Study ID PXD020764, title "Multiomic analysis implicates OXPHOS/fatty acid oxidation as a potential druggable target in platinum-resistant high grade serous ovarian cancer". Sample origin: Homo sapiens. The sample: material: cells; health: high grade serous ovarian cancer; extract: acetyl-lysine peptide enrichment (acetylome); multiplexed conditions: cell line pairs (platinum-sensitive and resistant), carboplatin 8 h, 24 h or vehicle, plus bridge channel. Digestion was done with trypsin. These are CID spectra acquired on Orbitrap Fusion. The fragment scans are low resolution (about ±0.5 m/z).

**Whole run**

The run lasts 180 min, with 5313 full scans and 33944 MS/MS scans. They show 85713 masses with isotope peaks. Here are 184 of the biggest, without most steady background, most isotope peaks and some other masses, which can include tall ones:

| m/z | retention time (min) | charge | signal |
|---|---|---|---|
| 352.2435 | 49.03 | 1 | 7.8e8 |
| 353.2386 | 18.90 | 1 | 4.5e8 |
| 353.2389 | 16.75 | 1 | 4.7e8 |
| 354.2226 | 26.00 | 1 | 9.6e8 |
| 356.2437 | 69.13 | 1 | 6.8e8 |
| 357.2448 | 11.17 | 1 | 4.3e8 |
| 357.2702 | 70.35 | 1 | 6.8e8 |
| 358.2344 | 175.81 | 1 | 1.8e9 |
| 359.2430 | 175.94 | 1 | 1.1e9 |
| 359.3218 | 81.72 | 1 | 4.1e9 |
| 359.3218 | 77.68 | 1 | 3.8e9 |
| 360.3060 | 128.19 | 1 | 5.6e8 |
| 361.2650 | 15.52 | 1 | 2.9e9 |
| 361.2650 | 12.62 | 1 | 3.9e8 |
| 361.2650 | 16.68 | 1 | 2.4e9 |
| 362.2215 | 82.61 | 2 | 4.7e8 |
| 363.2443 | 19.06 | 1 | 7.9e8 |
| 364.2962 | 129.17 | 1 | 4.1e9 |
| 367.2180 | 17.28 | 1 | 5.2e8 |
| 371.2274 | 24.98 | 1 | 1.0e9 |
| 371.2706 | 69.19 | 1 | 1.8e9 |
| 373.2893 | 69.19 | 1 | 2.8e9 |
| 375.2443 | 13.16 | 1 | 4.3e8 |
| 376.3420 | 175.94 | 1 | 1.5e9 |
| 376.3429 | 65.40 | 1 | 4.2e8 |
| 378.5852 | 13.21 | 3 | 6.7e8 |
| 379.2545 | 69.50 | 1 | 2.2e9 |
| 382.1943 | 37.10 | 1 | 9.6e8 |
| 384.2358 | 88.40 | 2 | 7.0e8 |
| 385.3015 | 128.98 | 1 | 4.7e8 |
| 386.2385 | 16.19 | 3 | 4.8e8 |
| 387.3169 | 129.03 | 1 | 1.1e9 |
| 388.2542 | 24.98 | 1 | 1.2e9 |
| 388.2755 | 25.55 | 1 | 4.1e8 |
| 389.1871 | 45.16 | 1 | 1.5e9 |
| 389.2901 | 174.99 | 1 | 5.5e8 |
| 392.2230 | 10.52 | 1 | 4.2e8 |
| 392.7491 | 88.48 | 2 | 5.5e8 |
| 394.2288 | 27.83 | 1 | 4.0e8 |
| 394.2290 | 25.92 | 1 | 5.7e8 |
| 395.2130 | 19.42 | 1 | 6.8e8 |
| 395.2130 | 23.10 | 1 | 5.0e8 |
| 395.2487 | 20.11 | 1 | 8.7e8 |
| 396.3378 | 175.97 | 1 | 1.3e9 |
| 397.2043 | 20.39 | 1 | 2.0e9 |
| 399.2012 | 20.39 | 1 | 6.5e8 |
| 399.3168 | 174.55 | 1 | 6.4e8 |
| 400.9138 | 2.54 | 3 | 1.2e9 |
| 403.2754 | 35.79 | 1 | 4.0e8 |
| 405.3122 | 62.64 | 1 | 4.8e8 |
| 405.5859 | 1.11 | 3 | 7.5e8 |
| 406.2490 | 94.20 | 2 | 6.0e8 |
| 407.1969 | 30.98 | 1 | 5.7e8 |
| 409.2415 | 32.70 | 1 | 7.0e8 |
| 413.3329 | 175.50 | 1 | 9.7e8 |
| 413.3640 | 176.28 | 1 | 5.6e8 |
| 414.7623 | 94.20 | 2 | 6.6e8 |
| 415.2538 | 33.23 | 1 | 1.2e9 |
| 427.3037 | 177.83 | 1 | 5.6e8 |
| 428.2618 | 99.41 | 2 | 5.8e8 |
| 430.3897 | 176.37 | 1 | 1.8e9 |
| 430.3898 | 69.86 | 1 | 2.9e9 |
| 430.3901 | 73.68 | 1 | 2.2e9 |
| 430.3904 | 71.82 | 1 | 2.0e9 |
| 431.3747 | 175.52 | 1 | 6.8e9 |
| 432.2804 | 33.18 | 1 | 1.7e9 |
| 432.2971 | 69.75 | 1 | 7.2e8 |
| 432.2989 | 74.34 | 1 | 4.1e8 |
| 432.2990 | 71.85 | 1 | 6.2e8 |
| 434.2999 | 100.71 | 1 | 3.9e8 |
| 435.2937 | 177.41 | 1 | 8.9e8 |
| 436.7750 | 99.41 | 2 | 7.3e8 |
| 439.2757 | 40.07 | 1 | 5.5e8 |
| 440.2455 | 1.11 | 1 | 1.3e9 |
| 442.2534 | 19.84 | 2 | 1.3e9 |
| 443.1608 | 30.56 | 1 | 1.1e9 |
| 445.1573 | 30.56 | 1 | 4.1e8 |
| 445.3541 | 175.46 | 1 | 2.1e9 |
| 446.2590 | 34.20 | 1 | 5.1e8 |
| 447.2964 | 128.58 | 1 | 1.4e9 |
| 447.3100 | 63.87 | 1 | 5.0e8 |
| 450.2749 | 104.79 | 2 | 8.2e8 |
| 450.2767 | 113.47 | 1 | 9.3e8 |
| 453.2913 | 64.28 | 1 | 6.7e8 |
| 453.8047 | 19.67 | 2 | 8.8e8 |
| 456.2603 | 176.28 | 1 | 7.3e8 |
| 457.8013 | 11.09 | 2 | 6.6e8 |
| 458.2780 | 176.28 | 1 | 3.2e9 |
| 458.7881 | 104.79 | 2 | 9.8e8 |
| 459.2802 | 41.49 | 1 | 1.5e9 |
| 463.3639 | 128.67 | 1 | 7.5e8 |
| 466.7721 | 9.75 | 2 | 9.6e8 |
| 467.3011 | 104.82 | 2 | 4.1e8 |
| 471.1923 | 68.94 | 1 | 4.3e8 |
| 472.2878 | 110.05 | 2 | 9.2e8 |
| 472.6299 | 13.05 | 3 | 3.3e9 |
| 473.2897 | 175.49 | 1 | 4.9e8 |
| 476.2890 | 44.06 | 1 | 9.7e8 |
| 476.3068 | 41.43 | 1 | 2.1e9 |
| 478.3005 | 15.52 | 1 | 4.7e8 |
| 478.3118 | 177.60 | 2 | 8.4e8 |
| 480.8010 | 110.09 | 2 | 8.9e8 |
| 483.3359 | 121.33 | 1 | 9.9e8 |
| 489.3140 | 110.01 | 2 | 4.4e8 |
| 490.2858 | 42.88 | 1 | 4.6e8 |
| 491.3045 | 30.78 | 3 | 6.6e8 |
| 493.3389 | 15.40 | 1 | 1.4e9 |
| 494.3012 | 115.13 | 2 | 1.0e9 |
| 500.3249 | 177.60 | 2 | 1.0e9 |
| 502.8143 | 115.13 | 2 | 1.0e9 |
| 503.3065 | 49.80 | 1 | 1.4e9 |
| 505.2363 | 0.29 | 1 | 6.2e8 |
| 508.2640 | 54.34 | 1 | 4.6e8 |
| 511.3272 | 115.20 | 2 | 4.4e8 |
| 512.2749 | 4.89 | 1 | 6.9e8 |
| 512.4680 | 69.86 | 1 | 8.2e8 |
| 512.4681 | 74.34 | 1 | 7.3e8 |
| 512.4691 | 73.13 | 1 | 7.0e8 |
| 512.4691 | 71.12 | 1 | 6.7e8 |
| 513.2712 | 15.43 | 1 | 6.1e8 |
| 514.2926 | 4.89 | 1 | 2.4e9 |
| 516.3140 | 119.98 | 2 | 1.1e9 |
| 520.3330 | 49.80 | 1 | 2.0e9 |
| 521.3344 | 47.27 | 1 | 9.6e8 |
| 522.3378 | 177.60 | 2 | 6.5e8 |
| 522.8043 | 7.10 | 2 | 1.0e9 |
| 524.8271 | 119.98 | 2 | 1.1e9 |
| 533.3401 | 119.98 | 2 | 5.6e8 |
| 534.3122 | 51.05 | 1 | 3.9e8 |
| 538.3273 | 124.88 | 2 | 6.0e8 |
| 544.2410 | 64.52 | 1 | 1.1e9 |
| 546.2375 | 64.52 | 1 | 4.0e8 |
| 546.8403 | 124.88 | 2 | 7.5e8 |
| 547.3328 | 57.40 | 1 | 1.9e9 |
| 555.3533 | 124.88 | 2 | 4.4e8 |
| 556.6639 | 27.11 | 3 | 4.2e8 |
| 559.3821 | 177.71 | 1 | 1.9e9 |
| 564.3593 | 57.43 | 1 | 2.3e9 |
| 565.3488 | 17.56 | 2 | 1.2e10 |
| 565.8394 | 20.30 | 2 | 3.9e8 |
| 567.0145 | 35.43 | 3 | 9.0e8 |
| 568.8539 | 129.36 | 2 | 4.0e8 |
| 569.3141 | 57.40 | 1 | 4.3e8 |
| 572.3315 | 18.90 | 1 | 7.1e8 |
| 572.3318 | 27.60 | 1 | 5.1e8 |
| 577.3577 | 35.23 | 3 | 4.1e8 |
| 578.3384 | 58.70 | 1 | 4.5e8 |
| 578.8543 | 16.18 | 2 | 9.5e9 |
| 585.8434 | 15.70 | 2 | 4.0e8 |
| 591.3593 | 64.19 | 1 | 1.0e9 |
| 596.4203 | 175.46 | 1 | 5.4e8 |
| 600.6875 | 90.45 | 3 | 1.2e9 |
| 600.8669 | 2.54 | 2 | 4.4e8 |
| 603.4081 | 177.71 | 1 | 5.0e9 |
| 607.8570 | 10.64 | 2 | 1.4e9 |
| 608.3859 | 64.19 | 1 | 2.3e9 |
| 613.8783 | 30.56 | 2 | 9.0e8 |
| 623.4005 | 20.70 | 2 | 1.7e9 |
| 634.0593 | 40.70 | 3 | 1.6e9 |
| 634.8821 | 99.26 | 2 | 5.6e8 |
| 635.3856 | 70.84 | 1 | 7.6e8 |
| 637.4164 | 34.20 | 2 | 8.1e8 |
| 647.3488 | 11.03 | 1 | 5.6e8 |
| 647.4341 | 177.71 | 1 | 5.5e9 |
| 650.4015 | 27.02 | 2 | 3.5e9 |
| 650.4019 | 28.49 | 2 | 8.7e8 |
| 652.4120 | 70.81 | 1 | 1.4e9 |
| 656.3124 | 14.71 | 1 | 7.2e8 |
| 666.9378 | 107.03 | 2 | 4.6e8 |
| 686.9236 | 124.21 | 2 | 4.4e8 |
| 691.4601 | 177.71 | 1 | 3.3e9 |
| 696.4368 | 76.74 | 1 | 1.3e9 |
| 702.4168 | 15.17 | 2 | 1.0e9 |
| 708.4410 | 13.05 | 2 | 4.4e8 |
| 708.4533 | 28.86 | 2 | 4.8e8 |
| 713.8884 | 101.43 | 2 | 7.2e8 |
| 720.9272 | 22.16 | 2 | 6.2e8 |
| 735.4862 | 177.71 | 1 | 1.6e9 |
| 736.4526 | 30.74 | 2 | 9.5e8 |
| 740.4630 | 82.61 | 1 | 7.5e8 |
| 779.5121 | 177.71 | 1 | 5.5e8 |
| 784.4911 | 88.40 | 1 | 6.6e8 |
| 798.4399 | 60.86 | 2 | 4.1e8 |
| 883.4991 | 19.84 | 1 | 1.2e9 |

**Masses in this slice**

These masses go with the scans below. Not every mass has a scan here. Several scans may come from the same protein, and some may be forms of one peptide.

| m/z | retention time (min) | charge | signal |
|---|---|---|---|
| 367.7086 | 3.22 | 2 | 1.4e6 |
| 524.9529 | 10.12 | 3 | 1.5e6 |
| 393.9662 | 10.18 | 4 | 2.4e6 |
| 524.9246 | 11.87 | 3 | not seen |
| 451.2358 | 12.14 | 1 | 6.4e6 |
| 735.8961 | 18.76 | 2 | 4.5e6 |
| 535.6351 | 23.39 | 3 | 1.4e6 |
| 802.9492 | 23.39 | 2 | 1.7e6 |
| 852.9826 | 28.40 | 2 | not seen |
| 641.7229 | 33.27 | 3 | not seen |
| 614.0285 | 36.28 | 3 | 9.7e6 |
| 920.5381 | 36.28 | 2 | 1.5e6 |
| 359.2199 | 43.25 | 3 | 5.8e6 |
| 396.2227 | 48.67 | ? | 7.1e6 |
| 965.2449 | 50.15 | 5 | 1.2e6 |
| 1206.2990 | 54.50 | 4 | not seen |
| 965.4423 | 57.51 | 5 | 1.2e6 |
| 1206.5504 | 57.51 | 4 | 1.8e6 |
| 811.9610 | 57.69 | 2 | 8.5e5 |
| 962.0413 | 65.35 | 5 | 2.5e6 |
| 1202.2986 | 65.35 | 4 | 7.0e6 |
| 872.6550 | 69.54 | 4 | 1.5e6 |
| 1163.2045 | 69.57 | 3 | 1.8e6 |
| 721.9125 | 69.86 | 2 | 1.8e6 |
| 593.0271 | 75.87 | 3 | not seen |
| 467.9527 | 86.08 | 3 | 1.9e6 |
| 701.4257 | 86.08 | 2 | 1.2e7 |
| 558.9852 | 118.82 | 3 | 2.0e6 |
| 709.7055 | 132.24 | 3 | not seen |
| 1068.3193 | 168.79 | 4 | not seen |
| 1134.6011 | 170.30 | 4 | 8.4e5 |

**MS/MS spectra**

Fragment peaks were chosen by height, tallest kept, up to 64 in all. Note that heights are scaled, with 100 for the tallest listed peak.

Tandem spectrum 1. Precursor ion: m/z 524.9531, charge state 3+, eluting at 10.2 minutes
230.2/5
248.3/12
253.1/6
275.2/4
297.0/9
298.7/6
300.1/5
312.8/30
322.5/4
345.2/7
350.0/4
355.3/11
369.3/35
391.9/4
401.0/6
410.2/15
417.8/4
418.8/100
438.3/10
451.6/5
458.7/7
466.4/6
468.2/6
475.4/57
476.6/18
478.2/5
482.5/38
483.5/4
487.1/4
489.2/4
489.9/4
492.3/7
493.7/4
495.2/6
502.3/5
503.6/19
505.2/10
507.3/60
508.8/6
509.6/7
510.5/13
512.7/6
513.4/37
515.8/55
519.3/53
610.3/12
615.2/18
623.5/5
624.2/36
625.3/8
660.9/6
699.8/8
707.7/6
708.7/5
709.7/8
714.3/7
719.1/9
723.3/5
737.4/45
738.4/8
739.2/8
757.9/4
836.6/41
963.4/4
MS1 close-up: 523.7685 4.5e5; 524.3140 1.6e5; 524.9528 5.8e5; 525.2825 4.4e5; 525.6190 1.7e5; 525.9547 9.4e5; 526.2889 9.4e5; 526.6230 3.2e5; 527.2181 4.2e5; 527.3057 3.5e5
Putative peptide: (tmt)-AHGELPEQHK(ac)R
Conf.: secure, 99%
Alternatives: none close
From: Dedicator of cytokinesis protein 6 (DOCK6, Q96HP0)
Peak identities:
mz,ion
418.8,y_6++
475.4,y_7++
519.3,p-H2O+++
737.4,b_5
836.6,y_6
482.5,b_7++ or y_3
624.2,b_4
369.3,b_5++
312.8,b_4++
615.2,b_9++
248.3,b_3++
610.3,y_4
438.3,b_2
738.4,b_5 iso1
699.8,b_10++
625.3,b_4 iso1
345.2,y_2
495.2,b_3
417.8,b_6++
963.4,b_7

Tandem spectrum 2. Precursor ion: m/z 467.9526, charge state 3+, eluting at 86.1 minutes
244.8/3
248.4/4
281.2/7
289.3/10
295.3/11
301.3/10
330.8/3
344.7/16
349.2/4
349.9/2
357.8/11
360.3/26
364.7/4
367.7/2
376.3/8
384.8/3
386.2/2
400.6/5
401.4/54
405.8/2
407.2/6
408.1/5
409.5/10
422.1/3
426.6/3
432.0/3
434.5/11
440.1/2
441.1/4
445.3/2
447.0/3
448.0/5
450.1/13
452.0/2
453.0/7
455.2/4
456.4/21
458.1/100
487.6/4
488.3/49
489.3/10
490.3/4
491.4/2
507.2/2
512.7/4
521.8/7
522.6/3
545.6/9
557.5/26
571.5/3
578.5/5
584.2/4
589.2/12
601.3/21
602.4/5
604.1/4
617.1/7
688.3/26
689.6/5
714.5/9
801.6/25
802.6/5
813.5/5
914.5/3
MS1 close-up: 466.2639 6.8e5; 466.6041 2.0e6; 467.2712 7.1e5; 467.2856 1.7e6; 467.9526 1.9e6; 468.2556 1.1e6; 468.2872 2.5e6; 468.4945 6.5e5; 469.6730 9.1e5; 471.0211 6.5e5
Putative peptide: (tmt)-M(ox)LVVLLQANR
Conf.: secure, 99%
Alternatives: none close
From: Annexin A5 (ANXA5, P08758)
Peak identities:
mz,ion
458.1,b_6++
401.4,b_5++
488.3,y_4
360.3,y_3
557.5,b_8++
688.3,b_4
801.6,b_5
601.3,y_5
344.7,b_4++
589.2,b_3
357.8,y_6++
295.3,b_3++
489.3,y_4 iso1
289.3,y_2
301.3,y_5++
714.5,y_6
407.2,y_7++
813.5,y_7
802.6,b_5 iso1
602.4,y_5 iso1
914.5,b_6

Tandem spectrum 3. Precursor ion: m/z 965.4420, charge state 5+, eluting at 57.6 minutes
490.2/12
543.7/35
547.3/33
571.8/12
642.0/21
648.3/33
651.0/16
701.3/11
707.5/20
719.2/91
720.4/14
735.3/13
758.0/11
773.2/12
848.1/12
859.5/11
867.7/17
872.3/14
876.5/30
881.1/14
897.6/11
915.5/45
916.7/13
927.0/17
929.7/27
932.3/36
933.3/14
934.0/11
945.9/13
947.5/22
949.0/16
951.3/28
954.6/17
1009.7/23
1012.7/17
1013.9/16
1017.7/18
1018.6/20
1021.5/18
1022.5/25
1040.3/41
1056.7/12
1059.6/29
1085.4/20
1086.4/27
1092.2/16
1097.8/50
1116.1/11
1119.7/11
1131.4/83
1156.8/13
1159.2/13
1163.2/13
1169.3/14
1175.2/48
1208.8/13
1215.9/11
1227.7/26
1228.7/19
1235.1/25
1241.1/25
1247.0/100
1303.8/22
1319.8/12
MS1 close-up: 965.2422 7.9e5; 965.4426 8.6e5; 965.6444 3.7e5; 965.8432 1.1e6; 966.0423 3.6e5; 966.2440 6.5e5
Putative peptide: (tmt)-DSESAPVK(ac)GGTMTDLDEQEDESM(ox)ETTGK(tmt)DEDENSTGNK(tmt) via the M+1 peak
Conf.: probable, 85%
Alternatives: (tmt)-DSESAPVK(ac)GGTM(ox)TDLDEQEDESMETTGK(tmt)DEDENSTGNK(tmt) via the M+1 peak (outside chance, 15%)
From: SWI/SNF complex subunit SMARCC2 (SMARCC2, Q8TAQ2)
Peak identities under the best match:
mz,ion
1247.0,y_30+++
719.2,b_5
1131.4,b_19++ or y_26+++
1097.8,y_25+++
1175.2,y_27+++
915.5,b_7
543.7,b_8++
648.3,y_4 or b_4
547.3,y_3
1085.4,b_8
651.0,b_11++
720.4,b_5 iso1
881.1,b_15++
735.3,y_5
1208.8,y_28+++
916.7,b_7 iso1
1159.2,y_17++
490.2,y_2
848.1,y_11++
571.8,b_9++
701.3,b_5-H2O

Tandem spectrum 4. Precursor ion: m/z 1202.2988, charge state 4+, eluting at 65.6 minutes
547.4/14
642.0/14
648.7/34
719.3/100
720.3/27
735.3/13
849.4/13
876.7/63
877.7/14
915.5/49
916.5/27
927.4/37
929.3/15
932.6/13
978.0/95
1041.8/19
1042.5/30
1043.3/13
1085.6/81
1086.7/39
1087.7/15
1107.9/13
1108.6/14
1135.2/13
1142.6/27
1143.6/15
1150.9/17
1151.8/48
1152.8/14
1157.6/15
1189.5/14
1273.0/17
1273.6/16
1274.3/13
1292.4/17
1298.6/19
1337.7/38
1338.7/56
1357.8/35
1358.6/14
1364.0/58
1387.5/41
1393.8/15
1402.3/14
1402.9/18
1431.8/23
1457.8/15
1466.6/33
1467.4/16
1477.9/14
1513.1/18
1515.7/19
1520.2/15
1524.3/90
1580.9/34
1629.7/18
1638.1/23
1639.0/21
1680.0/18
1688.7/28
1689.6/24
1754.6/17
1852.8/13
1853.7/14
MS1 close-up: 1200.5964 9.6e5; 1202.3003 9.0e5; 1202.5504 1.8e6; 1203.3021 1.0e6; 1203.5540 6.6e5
Putative peptide: (tmt)-DSESAPVK(ac)GGTMTDLDEQEDESMETTGK(tmt)DEDENSTGNK(tmt)
Conf.: secure, 99%
Alternatives: none close
From: SWI/SNF complex subunit SMARCC2 (SMARCC2, Q8TAQ2)
Peak identities:
mz,ion
719.3,b_5
1085.6,b_8
876.7,y_12++
915.5,b_7
1086.7,b_8 iso1
1337.7,y_10
927.4,y_13++
648.7,y_4
1466.6,y_22++
1688.7,y_26++
1142.6,b_9
720.3,b_5 iso1
916.5,b_7 iso1
1431.8,b_12
1638.1,y_25++
1143.6,b_9 iso1
1157.6,b_28+++
547.4,y_3
1477.9,b_25++ or b_37+++
1189.5,b_20++
849.4,y_6 or y_19+++
735.3,y_5
1107.9,y_16++

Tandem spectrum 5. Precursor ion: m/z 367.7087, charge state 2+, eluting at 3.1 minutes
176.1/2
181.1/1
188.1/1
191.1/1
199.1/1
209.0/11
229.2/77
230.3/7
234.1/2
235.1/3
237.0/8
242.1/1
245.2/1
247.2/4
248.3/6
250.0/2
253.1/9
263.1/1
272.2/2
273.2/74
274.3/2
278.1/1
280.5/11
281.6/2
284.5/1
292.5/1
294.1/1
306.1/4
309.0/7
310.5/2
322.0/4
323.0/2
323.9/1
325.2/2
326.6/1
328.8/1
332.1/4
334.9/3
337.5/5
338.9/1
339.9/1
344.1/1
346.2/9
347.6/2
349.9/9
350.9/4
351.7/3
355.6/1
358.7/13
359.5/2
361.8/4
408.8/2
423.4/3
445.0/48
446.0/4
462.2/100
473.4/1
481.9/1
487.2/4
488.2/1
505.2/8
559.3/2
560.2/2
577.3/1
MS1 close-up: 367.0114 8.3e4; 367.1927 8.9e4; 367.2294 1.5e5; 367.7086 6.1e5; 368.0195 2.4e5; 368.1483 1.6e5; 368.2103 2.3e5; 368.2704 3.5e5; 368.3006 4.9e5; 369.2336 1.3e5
Putative peptide: unidentified

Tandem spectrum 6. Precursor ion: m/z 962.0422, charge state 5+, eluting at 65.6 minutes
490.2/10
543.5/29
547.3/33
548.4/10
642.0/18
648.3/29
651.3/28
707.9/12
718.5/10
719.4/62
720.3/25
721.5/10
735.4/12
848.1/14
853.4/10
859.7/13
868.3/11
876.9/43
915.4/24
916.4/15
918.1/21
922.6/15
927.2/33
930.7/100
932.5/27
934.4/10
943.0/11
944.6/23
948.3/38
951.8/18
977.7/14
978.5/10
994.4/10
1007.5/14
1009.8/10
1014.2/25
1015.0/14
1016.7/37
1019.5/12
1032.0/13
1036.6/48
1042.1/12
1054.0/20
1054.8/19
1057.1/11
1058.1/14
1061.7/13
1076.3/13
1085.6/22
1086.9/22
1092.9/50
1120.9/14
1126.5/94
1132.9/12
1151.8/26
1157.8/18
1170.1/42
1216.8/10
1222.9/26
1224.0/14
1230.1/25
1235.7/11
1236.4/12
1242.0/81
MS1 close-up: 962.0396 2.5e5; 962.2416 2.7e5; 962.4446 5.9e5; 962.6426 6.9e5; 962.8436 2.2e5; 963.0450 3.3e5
The same neutral mass as scan 4, at another charge and at about the same time. Recurring here: that scan's b_5, b_7, b_8, y_3, y_5 and y_13++.
Putative peptide: (tmt)-DSESAPVK(ac)GGTMTDLDEQEDESMETTGK(tmt)DEDENSTGNK(tmt)
Conf.: probable, 90%
Alternatives: none close
From: SWI/SNF complex subunit SMARCC2 (SMARCC2, Q8TAQ2)
Peak identities:
mz,ion
719.4,b_5
927.2,y_13++
547.3,y_3
543.5,b_8++
648.3,y_4 or b_4
720.3,b_5 iso1
915.4,b_7
1085.6,b_8
916.4,b_7 iso1
848.1,y_11++
1042.1,y_15++
735.4,y_5
490.2,y_2
548.4,y_3 iso1

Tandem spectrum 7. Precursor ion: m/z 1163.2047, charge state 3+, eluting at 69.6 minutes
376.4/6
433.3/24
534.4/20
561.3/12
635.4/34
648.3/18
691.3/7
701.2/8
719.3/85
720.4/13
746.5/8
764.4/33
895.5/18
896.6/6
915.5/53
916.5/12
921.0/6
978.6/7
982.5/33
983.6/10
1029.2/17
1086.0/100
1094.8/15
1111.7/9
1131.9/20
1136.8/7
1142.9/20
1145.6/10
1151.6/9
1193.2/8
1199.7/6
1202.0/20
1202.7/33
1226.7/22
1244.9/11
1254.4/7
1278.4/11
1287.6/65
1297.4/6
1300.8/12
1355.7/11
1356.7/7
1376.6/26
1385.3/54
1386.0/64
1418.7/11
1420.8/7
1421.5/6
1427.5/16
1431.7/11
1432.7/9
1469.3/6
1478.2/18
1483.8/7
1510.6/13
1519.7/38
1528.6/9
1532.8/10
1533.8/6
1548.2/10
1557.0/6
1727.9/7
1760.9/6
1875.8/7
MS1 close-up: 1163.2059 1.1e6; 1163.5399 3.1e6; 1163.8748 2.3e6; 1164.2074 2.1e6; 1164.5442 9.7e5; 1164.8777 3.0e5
Relative to scan 4, this peptide measures about 1318.57 Da lighter. The peaks in common include that scan's b_5, b_7 and b_12. Shifted by that mass, divided by the ion's charge: that scan's y_25++ to 978.6 (y_15++ here), y_26++ to 1029.2 (y_16++ here).
Putative peptide: (tmt)-DSESAPVK(ac)GGTMTDLDEQEDESMETTGK(tmt)
Conf.: secure, 99%
Alternatives: none close
From: SWI/SNF complex subunit SMARCC2 (SMARCC2, Q8TAQ2)
Peak identities:
mz,ion
719.3,b_5
1385.3,y_23++
915.5,b_7
635.4,y_4
982.5,y_7
764.4,y_5
1376.6,y_23-NH3++ or y_23-H2O++
433.3,y_2
1226.7,y_9
1202.0,y_20++
534.4,y_3
1131.9,b_19++
895.5,y_6
648.3,b_4
1029.2,y_16++
1427.5,b_24++
1094.8,y_17++
720.4,b_5 iso1
916.5,b_7 iso1
561.3,b_3
1300.8,b_11
1431.7,b_12
1244.9,b_21-H2O++
1355.7,y_10
1532.8,b_13
983.6,y_7 iso1
1111.7,y_8
1528.6,y_26++ or b_26++
1432.7,b_12 iso1
746.5,y_5-H2O
1193.2,y_20-H2O++
1483.8,y_11
1356.7,y_10 iso1
1727.9,y_13
1875.8,b_16
1420.8,y_24++
691.3,a_5
978.6,y_15++
1297.4,b_22++
1760.9,b_15
921.0,y_14++
896.6,y_6 iso1
1533.8,b_13 iso1
376.4,y_1
1557.0,b_27++
1199.7,b_10

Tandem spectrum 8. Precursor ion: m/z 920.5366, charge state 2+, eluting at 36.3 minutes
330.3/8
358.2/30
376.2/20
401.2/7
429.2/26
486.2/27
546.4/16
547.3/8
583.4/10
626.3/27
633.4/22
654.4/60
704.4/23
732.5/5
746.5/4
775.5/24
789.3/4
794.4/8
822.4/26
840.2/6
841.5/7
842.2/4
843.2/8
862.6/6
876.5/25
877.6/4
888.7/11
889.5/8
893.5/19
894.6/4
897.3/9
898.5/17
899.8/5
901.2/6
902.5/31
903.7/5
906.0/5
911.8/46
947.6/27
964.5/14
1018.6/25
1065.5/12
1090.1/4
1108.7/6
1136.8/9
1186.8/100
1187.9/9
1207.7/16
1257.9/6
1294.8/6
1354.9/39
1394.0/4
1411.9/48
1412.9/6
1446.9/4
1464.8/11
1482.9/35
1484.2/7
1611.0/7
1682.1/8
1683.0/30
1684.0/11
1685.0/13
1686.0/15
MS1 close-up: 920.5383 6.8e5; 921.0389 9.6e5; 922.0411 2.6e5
Putative peptide: (tmt)-QAGPAPAAATAASK(ac)K(tmt)
Conf.: secure, 99%
Alternatives: none close
From: Death-inducer obliterator 1 (DIDO1, Q9BTC0)
Peak identities:
mz,ion
1186.8,y_10
654.4,b_5
1411.9,y_13
911.8,p-H2O++
1354.9,y_12
1482.9,y_14
358.2,b_1
486.2,b_3
947.6,y_7
626.3,a_5
822.4,b_7
429.2,b_2
1018.6,y_8
876.5,y_6
775.5,y_5
704.4,y_4
633.4,y_3
376.2,y_1
893.5,b_8
546.4,y_2
1207.7,b_12
964.5,b_9
1065.5,b_10
1464.8,b_14 or y_14-H2O
583.4,b_4
1187.9,y_10 iso1
330.3,a_1
547.3,y_2 iso1
401.2,a_2
1412.9,y_13 iso1
1108.7,a_11
1257.9,y_11
1294.8,b_13
894.6,b_8 iso1
877.6,y_6 iso1

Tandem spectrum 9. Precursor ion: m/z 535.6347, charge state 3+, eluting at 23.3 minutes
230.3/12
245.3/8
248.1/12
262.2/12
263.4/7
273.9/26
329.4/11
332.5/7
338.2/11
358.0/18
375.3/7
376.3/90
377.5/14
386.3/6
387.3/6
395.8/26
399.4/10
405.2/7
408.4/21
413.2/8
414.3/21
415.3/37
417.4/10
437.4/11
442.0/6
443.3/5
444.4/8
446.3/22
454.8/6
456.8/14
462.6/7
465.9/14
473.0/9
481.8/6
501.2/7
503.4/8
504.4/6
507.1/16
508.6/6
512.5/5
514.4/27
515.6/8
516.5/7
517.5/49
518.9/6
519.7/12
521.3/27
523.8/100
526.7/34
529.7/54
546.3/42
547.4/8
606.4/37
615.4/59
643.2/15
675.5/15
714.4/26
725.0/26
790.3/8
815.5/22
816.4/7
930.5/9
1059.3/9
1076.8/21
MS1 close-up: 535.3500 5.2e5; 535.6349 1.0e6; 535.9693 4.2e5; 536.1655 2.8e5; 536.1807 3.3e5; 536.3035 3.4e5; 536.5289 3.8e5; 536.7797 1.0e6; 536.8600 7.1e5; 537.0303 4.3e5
Putative peptide: (tmt)-VEGQATDEK(ac)K(tmt)
Conf.: secure, 99%
Alternatives: none close
From: SWI/SNF complex subunit SMARCC2 (SMARCC2, Q8TAQ2)
Peak identities:
mz,ion
376.3,y_1
615.4,b_9++
529.7,p-H2O+++
546.3,y_2
606.4,b_9-H2O++
521.3,b_8-H2O++
395.8,y_4++
273.9,y_2++
714.4,b_5
815.5,b_6
446.3,y_5++
408.4,b_6++
358.0,b_5++
675.5,y_3
643.2,b_4
456.8,b_7-H2O++
465.9,b_7++
377.5,y_1 iso1
437.4,y_5-H2O++
338.2,y_3++
399.4,b_6-H2O++
930.5,b_7
547.4,y_2 iso1
790.3,y_4
816.4,b_6 iso1
481.8,y_6++

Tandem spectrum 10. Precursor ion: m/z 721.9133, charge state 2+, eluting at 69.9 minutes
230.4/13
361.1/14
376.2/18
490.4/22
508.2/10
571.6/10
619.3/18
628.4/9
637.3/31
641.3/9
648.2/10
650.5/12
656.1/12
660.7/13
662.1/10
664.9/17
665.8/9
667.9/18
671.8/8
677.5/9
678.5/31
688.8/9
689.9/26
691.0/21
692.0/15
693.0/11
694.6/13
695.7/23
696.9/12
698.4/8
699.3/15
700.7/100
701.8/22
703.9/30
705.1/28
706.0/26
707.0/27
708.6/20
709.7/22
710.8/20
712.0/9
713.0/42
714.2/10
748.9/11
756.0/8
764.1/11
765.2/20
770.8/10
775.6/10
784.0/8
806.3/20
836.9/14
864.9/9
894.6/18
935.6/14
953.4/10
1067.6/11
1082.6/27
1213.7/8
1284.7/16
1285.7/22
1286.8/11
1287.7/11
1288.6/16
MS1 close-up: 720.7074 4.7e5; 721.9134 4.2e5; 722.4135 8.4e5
Putative peptide: (tmt)-MFK(ac)QFNK(tmt)
Conf.: secure, 99%
Alternatives: none close
From: Transcription intermediary factor 1-beta (TRIM28, Q13263)
Peak identities:
mz,ion
713.0,p-H2O++
678.5,b_3
637.3,y_3
1082.6,y_6
490.4,y_2
765.2,y_4
806.3,b_4
376.2,y_1
619.3,y_3-H2O
935.6,y_5
361.1,b_1
1067.6,b_6
953.4,b_5
508.2,b_2

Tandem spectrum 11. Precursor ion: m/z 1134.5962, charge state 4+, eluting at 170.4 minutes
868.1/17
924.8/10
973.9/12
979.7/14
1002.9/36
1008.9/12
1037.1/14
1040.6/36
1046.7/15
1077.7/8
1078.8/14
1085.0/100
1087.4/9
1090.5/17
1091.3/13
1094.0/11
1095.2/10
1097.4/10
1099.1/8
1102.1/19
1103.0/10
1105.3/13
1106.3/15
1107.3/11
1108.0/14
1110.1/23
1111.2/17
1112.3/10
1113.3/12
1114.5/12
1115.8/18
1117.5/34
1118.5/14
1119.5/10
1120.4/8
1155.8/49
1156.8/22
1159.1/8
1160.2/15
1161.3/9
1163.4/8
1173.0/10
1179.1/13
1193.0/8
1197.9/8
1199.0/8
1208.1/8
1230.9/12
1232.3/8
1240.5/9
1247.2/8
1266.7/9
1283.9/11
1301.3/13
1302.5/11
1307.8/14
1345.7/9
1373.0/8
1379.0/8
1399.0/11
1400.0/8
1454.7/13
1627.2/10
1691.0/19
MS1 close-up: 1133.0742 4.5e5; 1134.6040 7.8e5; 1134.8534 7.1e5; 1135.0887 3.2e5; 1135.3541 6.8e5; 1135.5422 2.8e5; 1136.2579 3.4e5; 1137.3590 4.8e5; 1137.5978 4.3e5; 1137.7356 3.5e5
Putative peptide: (tmt)-VLLALFC(cam)HEPC(cam)RPLHQ(deam)LATDSTFSLDQPGGTLDLTLIR
Conf.: outside chance, 25%
Alternatives: (tmt)-VLLALFC(cam)HEPC(cam)RPLHQLATDSTFSLDQ(deam)PGGTLDLTLIR (outside chance, 25%); (tmt)-VLLALFC(cam)HEPC(cam)RPLHQLATDSTFSLDQPGGTLDLTLIR via the M+1 peak (outside chance, 15%)
From: Transcription intermediary factor 1-beta (TRIM28, Q13263), if the peptide is right
Peak identities under the best match:
mz,ion
1085.0,b_26+++
1155.8,y_11
1040.6,y_10-H2O or b_25-H2O+++
1156.8,y_11 iso1
1691.0,b_27++
1046.7,b_7 or b_25+++
1037.1,b_15++ or y_28-H2O+++
1283.9,y_12
1399.0,y_13
1627.2,b_26++
1345.7,b_21++ or b_34+++
1266.7,y_12-NH3 or y_33+++
1197.9,b_30+++
1400.0,y_13 iso1
1232.3,y_23++

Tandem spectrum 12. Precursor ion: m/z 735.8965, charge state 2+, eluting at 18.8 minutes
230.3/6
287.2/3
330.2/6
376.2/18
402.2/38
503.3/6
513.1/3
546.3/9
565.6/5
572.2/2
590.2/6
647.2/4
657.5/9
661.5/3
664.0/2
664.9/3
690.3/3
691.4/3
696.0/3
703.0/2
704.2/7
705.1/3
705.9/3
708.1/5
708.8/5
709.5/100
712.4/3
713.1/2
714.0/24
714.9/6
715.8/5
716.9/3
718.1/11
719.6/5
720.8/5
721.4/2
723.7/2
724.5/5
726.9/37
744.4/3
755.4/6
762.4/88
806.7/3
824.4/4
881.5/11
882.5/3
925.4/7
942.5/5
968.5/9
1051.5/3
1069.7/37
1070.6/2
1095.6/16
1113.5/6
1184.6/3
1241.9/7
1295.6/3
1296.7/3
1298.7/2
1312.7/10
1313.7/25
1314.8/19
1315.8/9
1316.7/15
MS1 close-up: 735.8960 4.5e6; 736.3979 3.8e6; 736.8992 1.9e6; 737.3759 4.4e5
Putative peptide: (tmt)-GDTSGDYK(ac)K(tmt)
Conf.: secure, 99%
Alternatives: none close
From: Annexin A5 (ANXA5, P08758)
Peak identities:
mz,ion
709.5,y_3
762.4,b_6
402.2,b_2
1069.7,y_7
726.9,p-H2O++
376.2,y_1
1095.6,b_8
881.5,y_5
546.3,y_2
968.5,y_6
925.4,b_7
590.2,b_4
503.3,b_3
824.4,y_4
744.4,b_6-H2O
287.2,b_1
1051.5,y_7-H2O
1184.6,y_8
882.5,y_5 iso1
1070.6,y_7 iso1
572.2,b_4-H2O

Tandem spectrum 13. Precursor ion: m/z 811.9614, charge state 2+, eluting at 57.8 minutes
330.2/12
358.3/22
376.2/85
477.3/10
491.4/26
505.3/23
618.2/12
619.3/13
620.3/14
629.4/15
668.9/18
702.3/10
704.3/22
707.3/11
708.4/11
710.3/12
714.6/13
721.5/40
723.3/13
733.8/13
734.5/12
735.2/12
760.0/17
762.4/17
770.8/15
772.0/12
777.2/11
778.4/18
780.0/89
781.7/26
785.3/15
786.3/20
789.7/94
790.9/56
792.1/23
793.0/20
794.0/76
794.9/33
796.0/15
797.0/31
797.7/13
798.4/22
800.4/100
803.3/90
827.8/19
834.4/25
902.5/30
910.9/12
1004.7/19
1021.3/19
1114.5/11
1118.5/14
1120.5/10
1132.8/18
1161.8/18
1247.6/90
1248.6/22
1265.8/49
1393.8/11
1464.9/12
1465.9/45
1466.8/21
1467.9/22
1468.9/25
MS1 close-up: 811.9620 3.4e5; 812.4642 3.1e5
Putative peptide: (tmt)-QFNK(ac)LTEDK(tmt)
Conf.: secure, 99%
Alternatives: none close
From: Transcription intermediary factor 1-beta (TRIM28, Q13263)
Peak identities:
mz,ion
789.7,b_4
803.3,p-H2O++
1247.6,b_8
376.2,y_1
1265.8,y_8
721.5,y_4
902.5,b_5
491.4,y_2
505.3,b_2
358.3,b_1
1248.6,b_8 iso1
1004.7,y_6
1132.8,b_7
1118.5,y_7
620.3,y_3
619.3,b_3
330.2,a_1
477.3,a_2

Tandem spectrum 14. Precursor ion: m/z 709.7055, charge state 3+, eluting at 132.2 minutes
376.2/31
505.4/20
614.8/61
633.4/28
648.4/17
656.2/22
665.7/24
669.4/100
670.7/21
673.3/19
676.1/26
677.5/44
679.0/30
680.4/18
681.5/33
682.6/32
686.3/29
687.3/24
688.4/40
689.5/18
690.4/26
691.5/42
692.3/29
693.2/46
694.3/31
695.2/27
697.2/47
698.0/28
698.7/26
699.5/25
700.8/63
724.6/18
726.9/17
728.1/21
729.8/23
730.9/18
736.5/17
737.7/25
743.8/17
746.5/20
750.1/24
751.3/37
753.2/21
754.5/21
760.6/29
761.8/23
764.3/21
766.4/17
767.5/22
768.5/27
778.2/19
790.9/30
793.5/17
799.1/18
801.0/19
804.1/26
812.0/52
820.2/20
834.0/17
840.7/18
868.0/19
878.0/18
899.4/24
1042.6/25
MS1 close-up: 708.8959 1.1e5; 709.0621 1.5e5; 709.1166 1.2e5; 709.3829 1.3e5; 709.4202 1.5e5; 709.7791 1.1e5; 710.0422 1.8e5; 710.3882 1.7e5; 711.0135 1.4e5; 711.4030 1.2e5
Putative peptide: (tmt)-YVTSAYQWMVPFLHR
Conf.: secure, 99%
Alternatives: none close
From: NBAS subunit of NRZ tethering complex (NBAS, A2RRP1)
Peak identities:
mz,ion
669.4,y_5
614.8,b_8++
751.3,b_5
768.5,y_6
1042.6,b_7
899.4,y_7
868.0,y_14++
724.6,y_11++
680.4,b_4 or b_9++

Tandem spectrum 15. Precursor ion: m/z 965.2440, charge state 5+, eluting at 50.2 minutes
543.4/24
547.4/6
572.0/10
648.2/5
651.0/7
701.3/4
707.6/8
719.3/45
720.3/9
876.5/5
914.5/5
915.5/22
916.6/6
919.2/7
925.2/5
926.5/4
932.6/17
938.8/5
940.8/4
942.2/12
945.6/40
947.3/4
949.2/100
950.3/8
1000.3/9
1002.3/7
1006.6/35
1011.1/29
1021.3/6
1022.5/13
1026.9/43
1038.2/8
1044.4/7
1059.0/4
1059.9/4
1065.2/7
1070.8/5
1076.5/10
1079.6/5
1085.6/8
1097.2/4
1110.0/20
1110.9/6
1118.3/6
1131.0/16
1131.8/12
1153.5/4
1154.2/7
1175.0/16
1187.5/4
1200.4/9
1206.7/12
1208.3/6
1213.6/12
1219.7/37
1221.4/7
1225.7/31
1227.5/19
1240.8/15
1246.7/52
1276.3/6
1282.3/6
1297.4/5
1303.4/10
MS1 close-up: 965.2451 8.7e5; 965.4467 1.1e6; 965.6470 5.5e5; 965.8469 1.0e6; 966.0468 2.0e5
Putative peptide: (tmt)-DSESAPVK(ac)GGTM(ox)TDLDEQEDESMETTGK(tmt)DEDENSTGNK(tmt)
Conf.: uncertain, 45%
Alternatives: (tmt)-DSESAPVK(ac)GGTMTDLDEQEDESM(ox)ETTGK(tmt)DEDENSTGNK(tmt) (uncertain, 45%)
From: SWI/SNF complex subunit SMARCC2 (SMARCC2, Q8TAQ2)
Peak identities under the best match:
mz,ion
1246.7,y_30+++
719.3,b_5
1011.1,b_17++
543.4,b_8++ or b_3-H2O
915.5,b_7
1227.5,y_29+++
1175.0,y_27+++
1076.5,y_8-NH3
572.0,b_9++
1303.4,y_31+++
720.3,b_5 iso1
1085.6,b_8
916.6,b_7 iso1
701.3,b_5-H2O

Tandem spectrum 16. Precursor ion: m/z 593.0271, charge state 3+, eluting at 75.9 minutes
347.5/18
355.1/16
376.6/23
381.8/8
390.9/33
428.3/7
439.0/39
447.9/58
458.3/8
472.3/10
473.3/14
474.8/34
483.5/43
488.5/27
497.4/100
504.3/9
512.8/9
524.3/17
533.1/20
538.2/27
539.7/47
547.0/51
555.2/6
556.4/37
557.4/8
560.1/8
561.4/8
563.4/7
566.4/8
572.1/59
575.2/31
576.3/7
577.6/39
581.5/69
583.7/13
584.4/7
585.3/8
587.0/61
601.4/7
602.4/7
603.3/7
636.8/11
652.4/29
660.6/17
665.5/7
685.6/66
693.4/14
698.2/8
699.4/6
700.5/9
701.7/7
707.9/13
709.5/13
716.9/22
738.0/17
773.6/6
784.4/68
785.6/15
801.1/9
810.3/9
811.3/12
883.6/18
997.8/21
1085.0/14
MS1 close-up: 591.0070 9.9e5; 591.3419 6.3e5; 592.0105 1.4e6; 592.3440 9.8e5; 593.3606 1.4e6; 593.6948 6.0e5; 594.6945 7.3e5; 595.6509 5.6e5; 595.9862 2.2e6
Putative peptide: (tmt)-VVQHSNVVINLIGR
Conf.: secure, 99%
Alternatives: none close
From: NADH dehydrogenase [ubiquinone] 1 alpha subcomplex subunit 9, mitochondrial (NDUFA9, Q16795)
Peak identities:
mz,ion
497.4,b_7++
784.4,y_7
685.6,y_6
587.0,p-H2O+++
572.1,y_5
447.9,b_6++
547.0,b_8++
556.4,b_3
390.9,b_5++
488.5,b_7-H2O++
716.9,b_11++
997.8,y_9
883.6,y_8
347.5,b_4++
660.6,b_10++
693.4,b_4
707.9,b_11-H2O++
557.4,b_3 iso1
458.3,y_4
428.3,b_2
665.5,a_4
773.6,b_12++

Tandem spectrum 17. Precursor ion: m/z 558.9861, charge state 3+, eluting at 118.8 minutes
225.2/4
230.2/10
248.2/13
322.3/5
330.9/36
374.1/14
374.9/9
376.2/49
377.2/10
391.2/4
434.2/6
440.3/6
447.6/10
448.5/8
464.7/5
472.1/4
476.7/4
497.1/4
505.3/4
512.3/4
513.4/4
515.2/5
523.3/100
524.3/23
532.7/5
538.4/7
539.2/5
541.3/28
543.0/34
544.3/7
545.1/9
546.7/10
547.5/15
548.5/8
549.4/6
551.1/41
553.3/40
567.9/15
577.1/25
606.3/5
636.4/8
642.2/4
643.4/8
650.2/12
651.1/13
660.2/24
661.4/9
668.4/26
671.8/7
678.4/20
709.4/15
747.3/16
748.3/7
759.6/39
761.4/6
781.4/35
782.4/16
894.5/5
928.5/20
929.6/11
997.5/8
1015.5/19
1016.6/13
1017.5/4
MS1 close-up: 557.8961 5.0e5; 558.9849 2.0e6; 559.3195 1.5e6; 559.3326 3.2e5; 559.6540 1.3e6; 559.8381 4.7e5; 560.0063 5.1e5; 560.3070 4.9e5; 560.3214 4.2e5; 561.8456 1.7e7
Putative peptide: (tmt)-GFSFLFSHFK(tmt)
Conf.: secure, 99%
Alternatives: none close
From: Ral GTPase-activating protein subunit alpha-1 (RALGAPA1, Q6GYQ0)
Peak identities:
mz,ion
523.3,y_2
376.2,y_1
553.3,p-H2O+++
330.9,y_3++
781.4,b_5
668.4,b_4
660.2,y_3
524.3,y_2 iso1
928.5,b_6
1015.5,b_7
747.3,y_4
782.4,b_5 iso1
567.9,b_8-H2O++
374.1,y_4++
1016.6,b_7 iso1
650.2,b_9++ or b_4-H2O
929.6,b_6 iso1
377.2,y_1 iso1
447.6,y_5++
661.4,y_3 iso1
643.4,y_3-NH3
997.5,b_7-H2O
748.3,y_4 iso1
434.2,b_2
464.7,b_6++
894.5,y_5
505.3,y_2-H2O
391.2,b_5++

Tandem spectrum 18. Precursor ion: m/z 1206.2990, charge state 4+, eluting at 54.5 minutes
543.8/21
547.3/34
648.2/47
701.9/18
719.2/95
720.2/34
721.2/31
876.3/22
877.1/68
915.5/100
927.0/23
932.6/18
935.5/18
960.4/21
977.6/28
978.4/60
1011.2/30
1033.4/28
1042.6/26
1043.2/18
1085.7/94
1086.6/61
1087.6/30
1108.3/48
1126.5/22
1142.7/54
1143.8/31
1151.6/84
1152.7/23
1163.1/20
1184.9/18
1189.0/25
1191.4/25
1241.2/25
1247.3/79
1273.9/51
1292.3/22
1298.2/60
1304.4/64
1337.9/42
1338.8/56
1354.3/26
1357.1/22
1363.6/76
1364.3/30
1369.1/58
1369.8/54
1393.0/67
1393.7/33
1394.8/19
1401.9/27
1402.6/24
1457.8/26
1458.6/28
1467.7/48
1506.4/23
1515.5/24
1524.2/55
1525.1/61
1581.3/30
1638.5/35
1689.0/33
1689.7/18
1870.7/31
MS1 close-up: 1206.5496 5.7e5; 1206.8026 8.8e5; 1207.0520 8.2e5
Putative peptide: (tmt)-DSESAPVK(ac)GGTMTDLDEQEDESM(ox)ETTGK(tmt)DEDENSTGNK(tmt)
Conf.: uncertain, 45%
Alternatives: (tmt)-DSESAPVK(ac)GGTM(ox)TDLDEQEDESMETTGK(tmt)DEDENSTGNK(tmt) (uncertain, 45%)
From: SWI/SNF complex subunit SMARCC2 (SMARCC2, Q8TAQ2)
Peak identities under the best match:
mz,ion
915.5,b_7
719.2,b_5
1085.7,b_8
1363.6,b_33+++
1086.6,b_8 iso1
978.4,y_7
1142.7,b_9
648.2,y_4 or b_4
547.3,y_3
720.2,b_5 iso1
1143.8,b_9 iso1
1189.0,b_20++
927.0,y_13++
876.3,y_12++
960.4,y_7-H2O

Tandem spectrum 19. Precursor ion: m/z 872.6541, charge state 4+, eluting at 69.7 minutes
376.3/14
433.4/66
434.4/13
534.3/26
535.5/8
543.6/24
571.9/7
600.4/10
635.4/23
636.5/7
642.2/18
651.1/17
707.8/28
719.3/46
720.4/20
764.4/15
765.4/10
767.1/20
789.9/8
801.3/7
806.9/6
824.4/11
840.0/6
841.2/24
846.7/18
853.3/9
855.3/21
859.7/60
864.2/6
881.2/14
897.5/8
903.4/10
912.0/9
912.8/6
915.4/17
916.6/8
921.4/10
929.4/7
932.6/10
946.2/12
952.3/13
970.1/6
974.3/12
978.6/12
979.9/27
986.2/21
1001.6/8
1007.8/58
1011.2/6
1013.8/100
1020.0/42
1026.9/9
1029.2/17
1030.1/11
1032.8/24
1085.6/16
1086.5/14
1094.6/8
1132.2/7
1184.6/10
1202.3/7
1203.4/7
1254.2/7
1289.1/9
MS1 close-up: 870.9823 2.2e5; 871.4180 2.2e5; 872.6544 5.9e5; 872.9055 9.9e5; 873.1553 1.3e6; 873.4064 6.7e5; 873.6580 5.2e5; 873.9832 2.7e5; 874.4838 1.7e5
Same neutral mass as scan 7, in a different charge state and at about the same time. The peaks in common include scan 7's y_1, y_2, y_3, y_4, y_5, y_15++, y_16++ and y_20++.
Putative peptide: (tmt)-DSESAPVK(ac)GGTMTDLDEQEDESMETTGK(tmt)
Conf.: secure, 99%
Alternatives: none close
From: SWI/SNF complex subunit SMARCC2 (SMARCC2, Q8TAQ2)
Peak identities:
mz,ion
433.4,y_2
719.3,b_5
534.3,y_3
543.6,b_8++
635.4,y_4
720.4,b_5 iso1
767.1,b_13++
1029.2,y_16++
651.1,b_11++
915.4,b_7
1085.6,b_8
764.4,y_5
881.2,b_15++
376.3,y_1
1086.5,b_8 iso1
434.4,y_2 iso1
978.6,y_15++
824.4,b_14++
600.4,b_10++
912.0,y_14-H2O++
535.5,y_3 iso1
916.6,b_7 iso1
897.5,b_7-H2O
929.4,b_16-H2O++
571.9,b_9++
636.5,y_4 iso1
1202.3,y_20++
806.9,y_12++

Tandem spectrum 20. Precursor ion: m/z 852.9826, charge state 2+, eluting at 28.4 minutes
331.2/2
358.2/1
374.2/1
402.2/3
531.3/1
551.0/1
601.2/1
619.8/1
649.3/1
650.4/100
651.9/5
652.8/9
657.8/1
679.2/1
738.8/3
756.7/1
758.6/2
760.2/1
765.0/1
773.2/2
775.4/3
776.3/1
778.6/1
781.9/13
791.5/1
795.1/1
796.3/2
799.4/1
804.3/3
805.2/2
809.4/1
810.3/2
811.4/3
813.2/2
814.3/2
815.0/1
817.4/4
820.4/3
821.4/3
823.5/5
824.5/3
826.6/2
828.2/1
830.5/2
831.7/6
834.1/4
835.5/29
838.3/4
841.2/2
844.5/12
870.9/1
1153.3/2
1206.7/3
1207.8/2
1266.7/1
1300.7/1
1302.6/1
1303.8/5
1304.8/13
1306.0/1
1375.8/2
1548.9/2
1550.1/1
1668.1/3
Putative peptide: (tmt)-TAPPGSAVGK(ac)QPAPR
Conf.: probable, 90%
Alternatives: none close
From: Death-inducer obliterator 1 (DIDO1, Q9BTC0)
Peak identities:
mz,ion
652.8,y_13++
1303.8,y_13
402.2,b_2
811.4,b_7
1206.7,y_12
331.2,b_1
1207.8,y_12 iso1

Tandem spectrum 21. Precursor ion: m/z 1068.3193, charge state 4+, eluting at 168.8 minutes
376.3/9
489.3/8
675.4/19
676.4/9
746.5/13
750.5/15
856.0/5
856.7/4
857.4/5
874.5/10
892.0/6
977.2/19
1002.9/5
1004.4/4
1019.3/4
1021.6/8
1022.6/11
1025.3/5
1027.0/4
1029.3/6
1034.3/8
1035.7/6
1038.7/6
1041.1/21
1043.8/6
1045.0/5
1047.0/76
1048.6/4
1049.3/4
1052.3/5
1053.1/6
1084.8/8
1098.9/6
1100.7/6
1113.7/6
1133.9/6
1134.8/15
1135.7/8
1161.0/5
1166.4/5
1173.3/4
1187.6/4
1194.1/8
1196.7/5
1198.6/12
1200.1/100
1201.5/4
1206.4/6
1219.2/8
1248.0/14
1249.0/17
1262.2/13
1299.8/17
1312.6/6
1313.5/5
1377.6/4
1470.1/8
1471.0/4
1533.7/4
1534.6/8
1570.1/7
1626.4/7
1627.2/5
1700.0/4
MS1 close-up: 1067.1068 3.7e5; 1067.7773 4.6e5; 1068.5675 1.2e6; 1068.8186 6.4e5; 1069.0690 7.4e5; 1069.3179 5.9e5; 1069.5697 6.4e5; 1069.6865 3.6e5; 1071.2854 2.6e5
Putative peptide: (tmt)-M(ox)LVVLLQANRDPDAGIDEAQVEQDAQALFQAGELK(tmt)
Conf.: probable, 90%
Alternatives: none close
From: Annexin A5 (ANXA5, P08758)
Peak identities:
mz,ion
675.4,y_4
1134.8,y_8
1248.0,b_21++
746.5,y_5
1198.6,b_20++
874.5,y_6
676.4,y_4 iso1
376.3,y_1
1034.3,b_17++
1021.6,y_7
1135.7,y_8 iso1
489.3,y_2
1113.7,b_8
856.0,b_13++
857.4,y_6-NH3
1187.6,y_9-H2O

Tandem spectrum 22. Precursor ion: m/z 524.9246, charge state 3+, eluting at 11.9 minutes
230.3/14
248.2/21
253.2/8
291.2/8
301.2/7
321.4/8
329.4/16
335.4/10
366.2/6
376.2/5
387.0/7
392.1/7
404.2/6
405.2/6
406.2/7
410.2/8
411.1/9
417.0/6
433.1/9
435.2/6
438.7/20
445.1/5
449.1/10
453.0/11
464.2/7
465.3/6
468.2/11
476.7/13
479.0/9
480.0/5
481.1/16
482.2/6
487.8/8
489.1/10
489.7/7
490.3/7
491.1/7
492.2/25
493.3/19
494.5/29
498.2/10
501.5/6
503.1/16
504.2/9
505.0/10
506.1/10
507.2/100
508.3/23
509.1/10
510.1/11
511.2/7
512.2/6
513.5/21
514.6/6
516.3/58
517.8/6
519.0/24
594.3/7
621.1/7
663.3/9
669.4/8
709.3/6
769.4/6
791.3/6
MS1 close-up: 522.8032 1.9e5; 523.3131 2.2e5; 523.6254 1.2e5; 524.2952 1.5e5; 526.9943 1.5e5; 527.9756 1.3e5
Putative peptide: (tmt)-AAC(cam)HLK(ac)DGNC(cam)R
Conf.: uncertain, 55%
Alternatives: none close
From: Mitochondrial import receptor subunit TOM34 (TOMM34, Q15785), if the peptide is right
Peak identities:
mz,ion
519.0,p-H2O+++
476.7,b_6++
453.0,y_7++
449.1,y_3
669.4,b_4
621.1,y_5
301.2,b_1
791.3,y_6

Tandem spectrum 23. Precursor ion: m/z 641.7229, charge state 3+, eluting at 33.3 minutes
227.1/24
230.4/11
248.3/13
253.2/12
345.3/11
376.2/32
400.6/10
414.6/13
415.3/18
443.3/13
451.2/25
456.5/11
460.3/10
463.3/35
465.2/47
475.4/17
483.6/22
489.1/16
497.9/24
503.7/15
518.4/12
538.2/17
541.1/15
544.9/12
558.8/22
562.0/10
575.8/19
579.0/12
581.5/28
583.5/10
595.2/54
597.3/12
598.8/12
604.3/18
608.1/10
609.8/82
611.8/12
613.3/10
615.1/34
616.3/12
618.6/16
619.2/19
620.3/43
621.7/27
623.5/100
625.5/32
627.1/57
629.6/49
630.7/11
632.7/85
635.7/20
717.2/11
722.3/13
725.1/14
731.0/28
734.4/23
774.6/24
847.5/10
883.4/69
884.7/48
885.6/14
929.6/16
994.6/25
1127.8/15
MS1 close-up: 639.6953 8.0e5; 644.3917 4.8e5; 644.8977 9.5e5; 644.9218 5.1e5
Putative peptide: (tmt)-K(tmt)GPSTPYTK(ac)SK(tmt)
Conf.: probable, 95%
Alternatives: none close
From: SWI/SNF complex subunit SMARCC2 (SMARCC2, Q8TAQ2)
Peak identities:
mz,ion
595.2,b_7++
465.2,b_5++
463.3,y_2
376.2,y_1
731.0,b_9++
994.6,y_6
497.9,y_6++
774.6,b_10++
734.4,y_4
635.7,p-H2O+++
929.6,b_5
456.5,b_5-H2O++

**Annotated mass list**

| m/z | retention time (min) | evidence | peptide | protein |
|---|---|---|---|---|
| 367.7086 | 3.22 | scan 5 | no label | - |
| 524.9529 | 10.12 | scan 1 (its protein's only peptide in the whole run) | (tmt)-AHGELPEQHK(ac)R | DOCK6 (rests on one peptide) |
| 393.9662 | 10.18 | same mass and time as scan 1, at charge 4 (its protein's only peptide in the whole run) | (tmt)-AHGELPEQHK(ac)R | DOCK6 (rests on one peptide) |
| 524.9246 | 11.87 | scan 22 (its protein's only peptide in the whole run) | (tmt)-AAC(cam)HLK(ac)DGNC(cam)R (uncertain) | TOMM34, if the peptide is right (rests on one peptide) |
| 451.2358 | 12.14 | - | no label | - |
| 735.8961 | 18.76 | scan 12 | (tmt)-GDTSGDYK(ac)K(tmt) | ANXA5 |
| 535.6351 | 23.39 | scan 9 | (tmt)-VEGQATDEK(ac)K(tmt) | SMARCC2 |
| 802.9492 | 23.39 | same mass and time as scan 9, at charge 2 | (tmt)-VEGQATDEK(ac)K(tmt) | SMARCC2 |
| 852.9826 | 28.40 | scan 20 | (tmt)-TAPPGSAVGK(ac)QPAPR | DIDO1 |
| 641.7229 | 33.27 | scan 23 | (tmt)-K(tmt)GPSTPYTK(ac)SK(tmt) | SMARCC2 |
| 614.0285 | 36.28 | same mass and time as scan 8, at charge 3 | (tmt)-QAGPAPAAATAASK(ac)K(tmt) | DIDO1 |
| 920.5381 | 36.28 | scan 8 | (tmt)-QAGPAPAAATAASK(ac)K(tmt) | DIDO1 |
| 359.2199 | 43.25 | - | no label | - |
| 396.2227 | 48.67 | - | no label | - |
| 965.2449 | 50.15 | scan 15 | (tmt)-DSESAPVK(ac)GGTM(ox)TDLDEQEDESMETTGK(tmt)DEDENSTGNK(tmt) (site uncertain) | SMARCC2 |
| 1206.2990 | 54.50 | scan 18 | (tmt)-DSESAPVK(ac)GGTMTDLDEQEDESM(ox)ETTGK(tmt)DEDENSTGNK(tmt) (site uncertain) | SMARCC2 |
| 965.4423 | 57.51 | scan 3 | (tmt)-DSESAPVK(ac)GGTMTDLDEQEDESM(ox)ETTGK(tmt)DEDENSTGNK(tmt) via the M+1 peak (site uncertain) | SMARCC2 |
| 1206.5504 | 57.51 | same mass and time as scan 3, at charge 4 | (tmt)-DSESAPVK(ac)GGTMTDLDEQEDESM(ox)ETTGK(tmt)DEDENSTGNK(tmt) via the M+1 peak (site uncertain) | SMARCC2 |
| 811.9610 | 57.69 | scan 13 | (tmt)-QFNK(ac)LTEDK(tmt) | TRIM28 |
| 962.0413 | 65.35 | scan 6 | (tmt)-DSESAPVK(ac)GGTMTDLDEQEDESMETTGK(tmt)DEDENSTGNK(tmt) | SMARCC2 |
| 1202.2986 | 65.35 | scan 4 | (tmt)-DSESAPVK(ac)GGTMTDLDEQEDESMETTGK(tmt)DEDENSTGNK(tmt) | SMARCC2 |
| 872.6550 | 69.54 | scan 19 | (tmt)-DSESAPVK(ac)GGTMTDLDEQEDESMETTGK(tmt) | SMARCC2 |
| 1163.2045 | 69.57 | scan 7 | (tmt)-DSESAPVK(ac)GGTMTDLDEQEDESMETTGK(tmt) | SMARCC2 |
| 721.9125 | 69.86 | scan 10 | (tmt)-MFK(ac)QFNK(tmt) | TRIM28 |
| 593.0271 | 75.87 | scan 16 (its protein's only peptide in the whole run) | (tmt)-VVQHSNVVINLIGR | NDUFA9 (rests on one peptide) |
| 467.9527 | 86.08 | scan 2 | (tmt)-M(ox)LVVLLQANR | ANXA5 |
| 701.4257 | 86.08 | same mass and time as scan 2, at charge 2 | (tmt)-M(ox)LVVLLQANR | ANXA5 |
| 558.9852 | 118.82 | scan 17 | (tmt)-GFSFLFSHFK(tmt) | RALGAPA1 |
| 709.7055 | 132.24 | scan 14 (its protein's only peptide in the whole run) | (tmt)-YVTSAYQWMVPFLHR | NBAS (rests on one peptide) |
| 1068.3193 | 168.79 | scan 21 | (tmt)-M(ox)LVVLLQANRDPDAGIDEAQVEQDAQALFQAGELK(tmt) | ANXA5 |
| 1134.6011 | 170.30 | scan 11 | (tmt)-VLLALFC(cam)HEPC(cam)RPLHQ(deam)LATDSTFSLDQPGGTLDLTLIR (only a guess) | TRIM28, if the peptide is right |

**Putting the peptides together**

- Scans 2, 12 and 21: 3 peptides of Annexin A5 (ANXA5, P08758). These scans cover residues 152-186 and 302-310 of its 320 residues.
- Scans 3, 4, 6, 7, 9, 15, 18, 19 and 23: 4 peptides of SWI/SNF complex subunit SMARCC2 (SMARCC2, Q8TAQ2). These scans cover residues 318-328, 366-403 and 761-770 of its 1214 residues.
- Scans 8 and 20: 2 peptides of Death-inducer obliterator 1 (DIDO1, Q9BTC0). These scans cover residues 550-564 and 613-627 of its 2240 residues.
- Scans 10 and 13: 2 peptides of Transcription intermediary factor 1-beta (TRIM28, Q13263). These scans cover residues 768-779 of its 835 residues. Scan 11 may belong here too.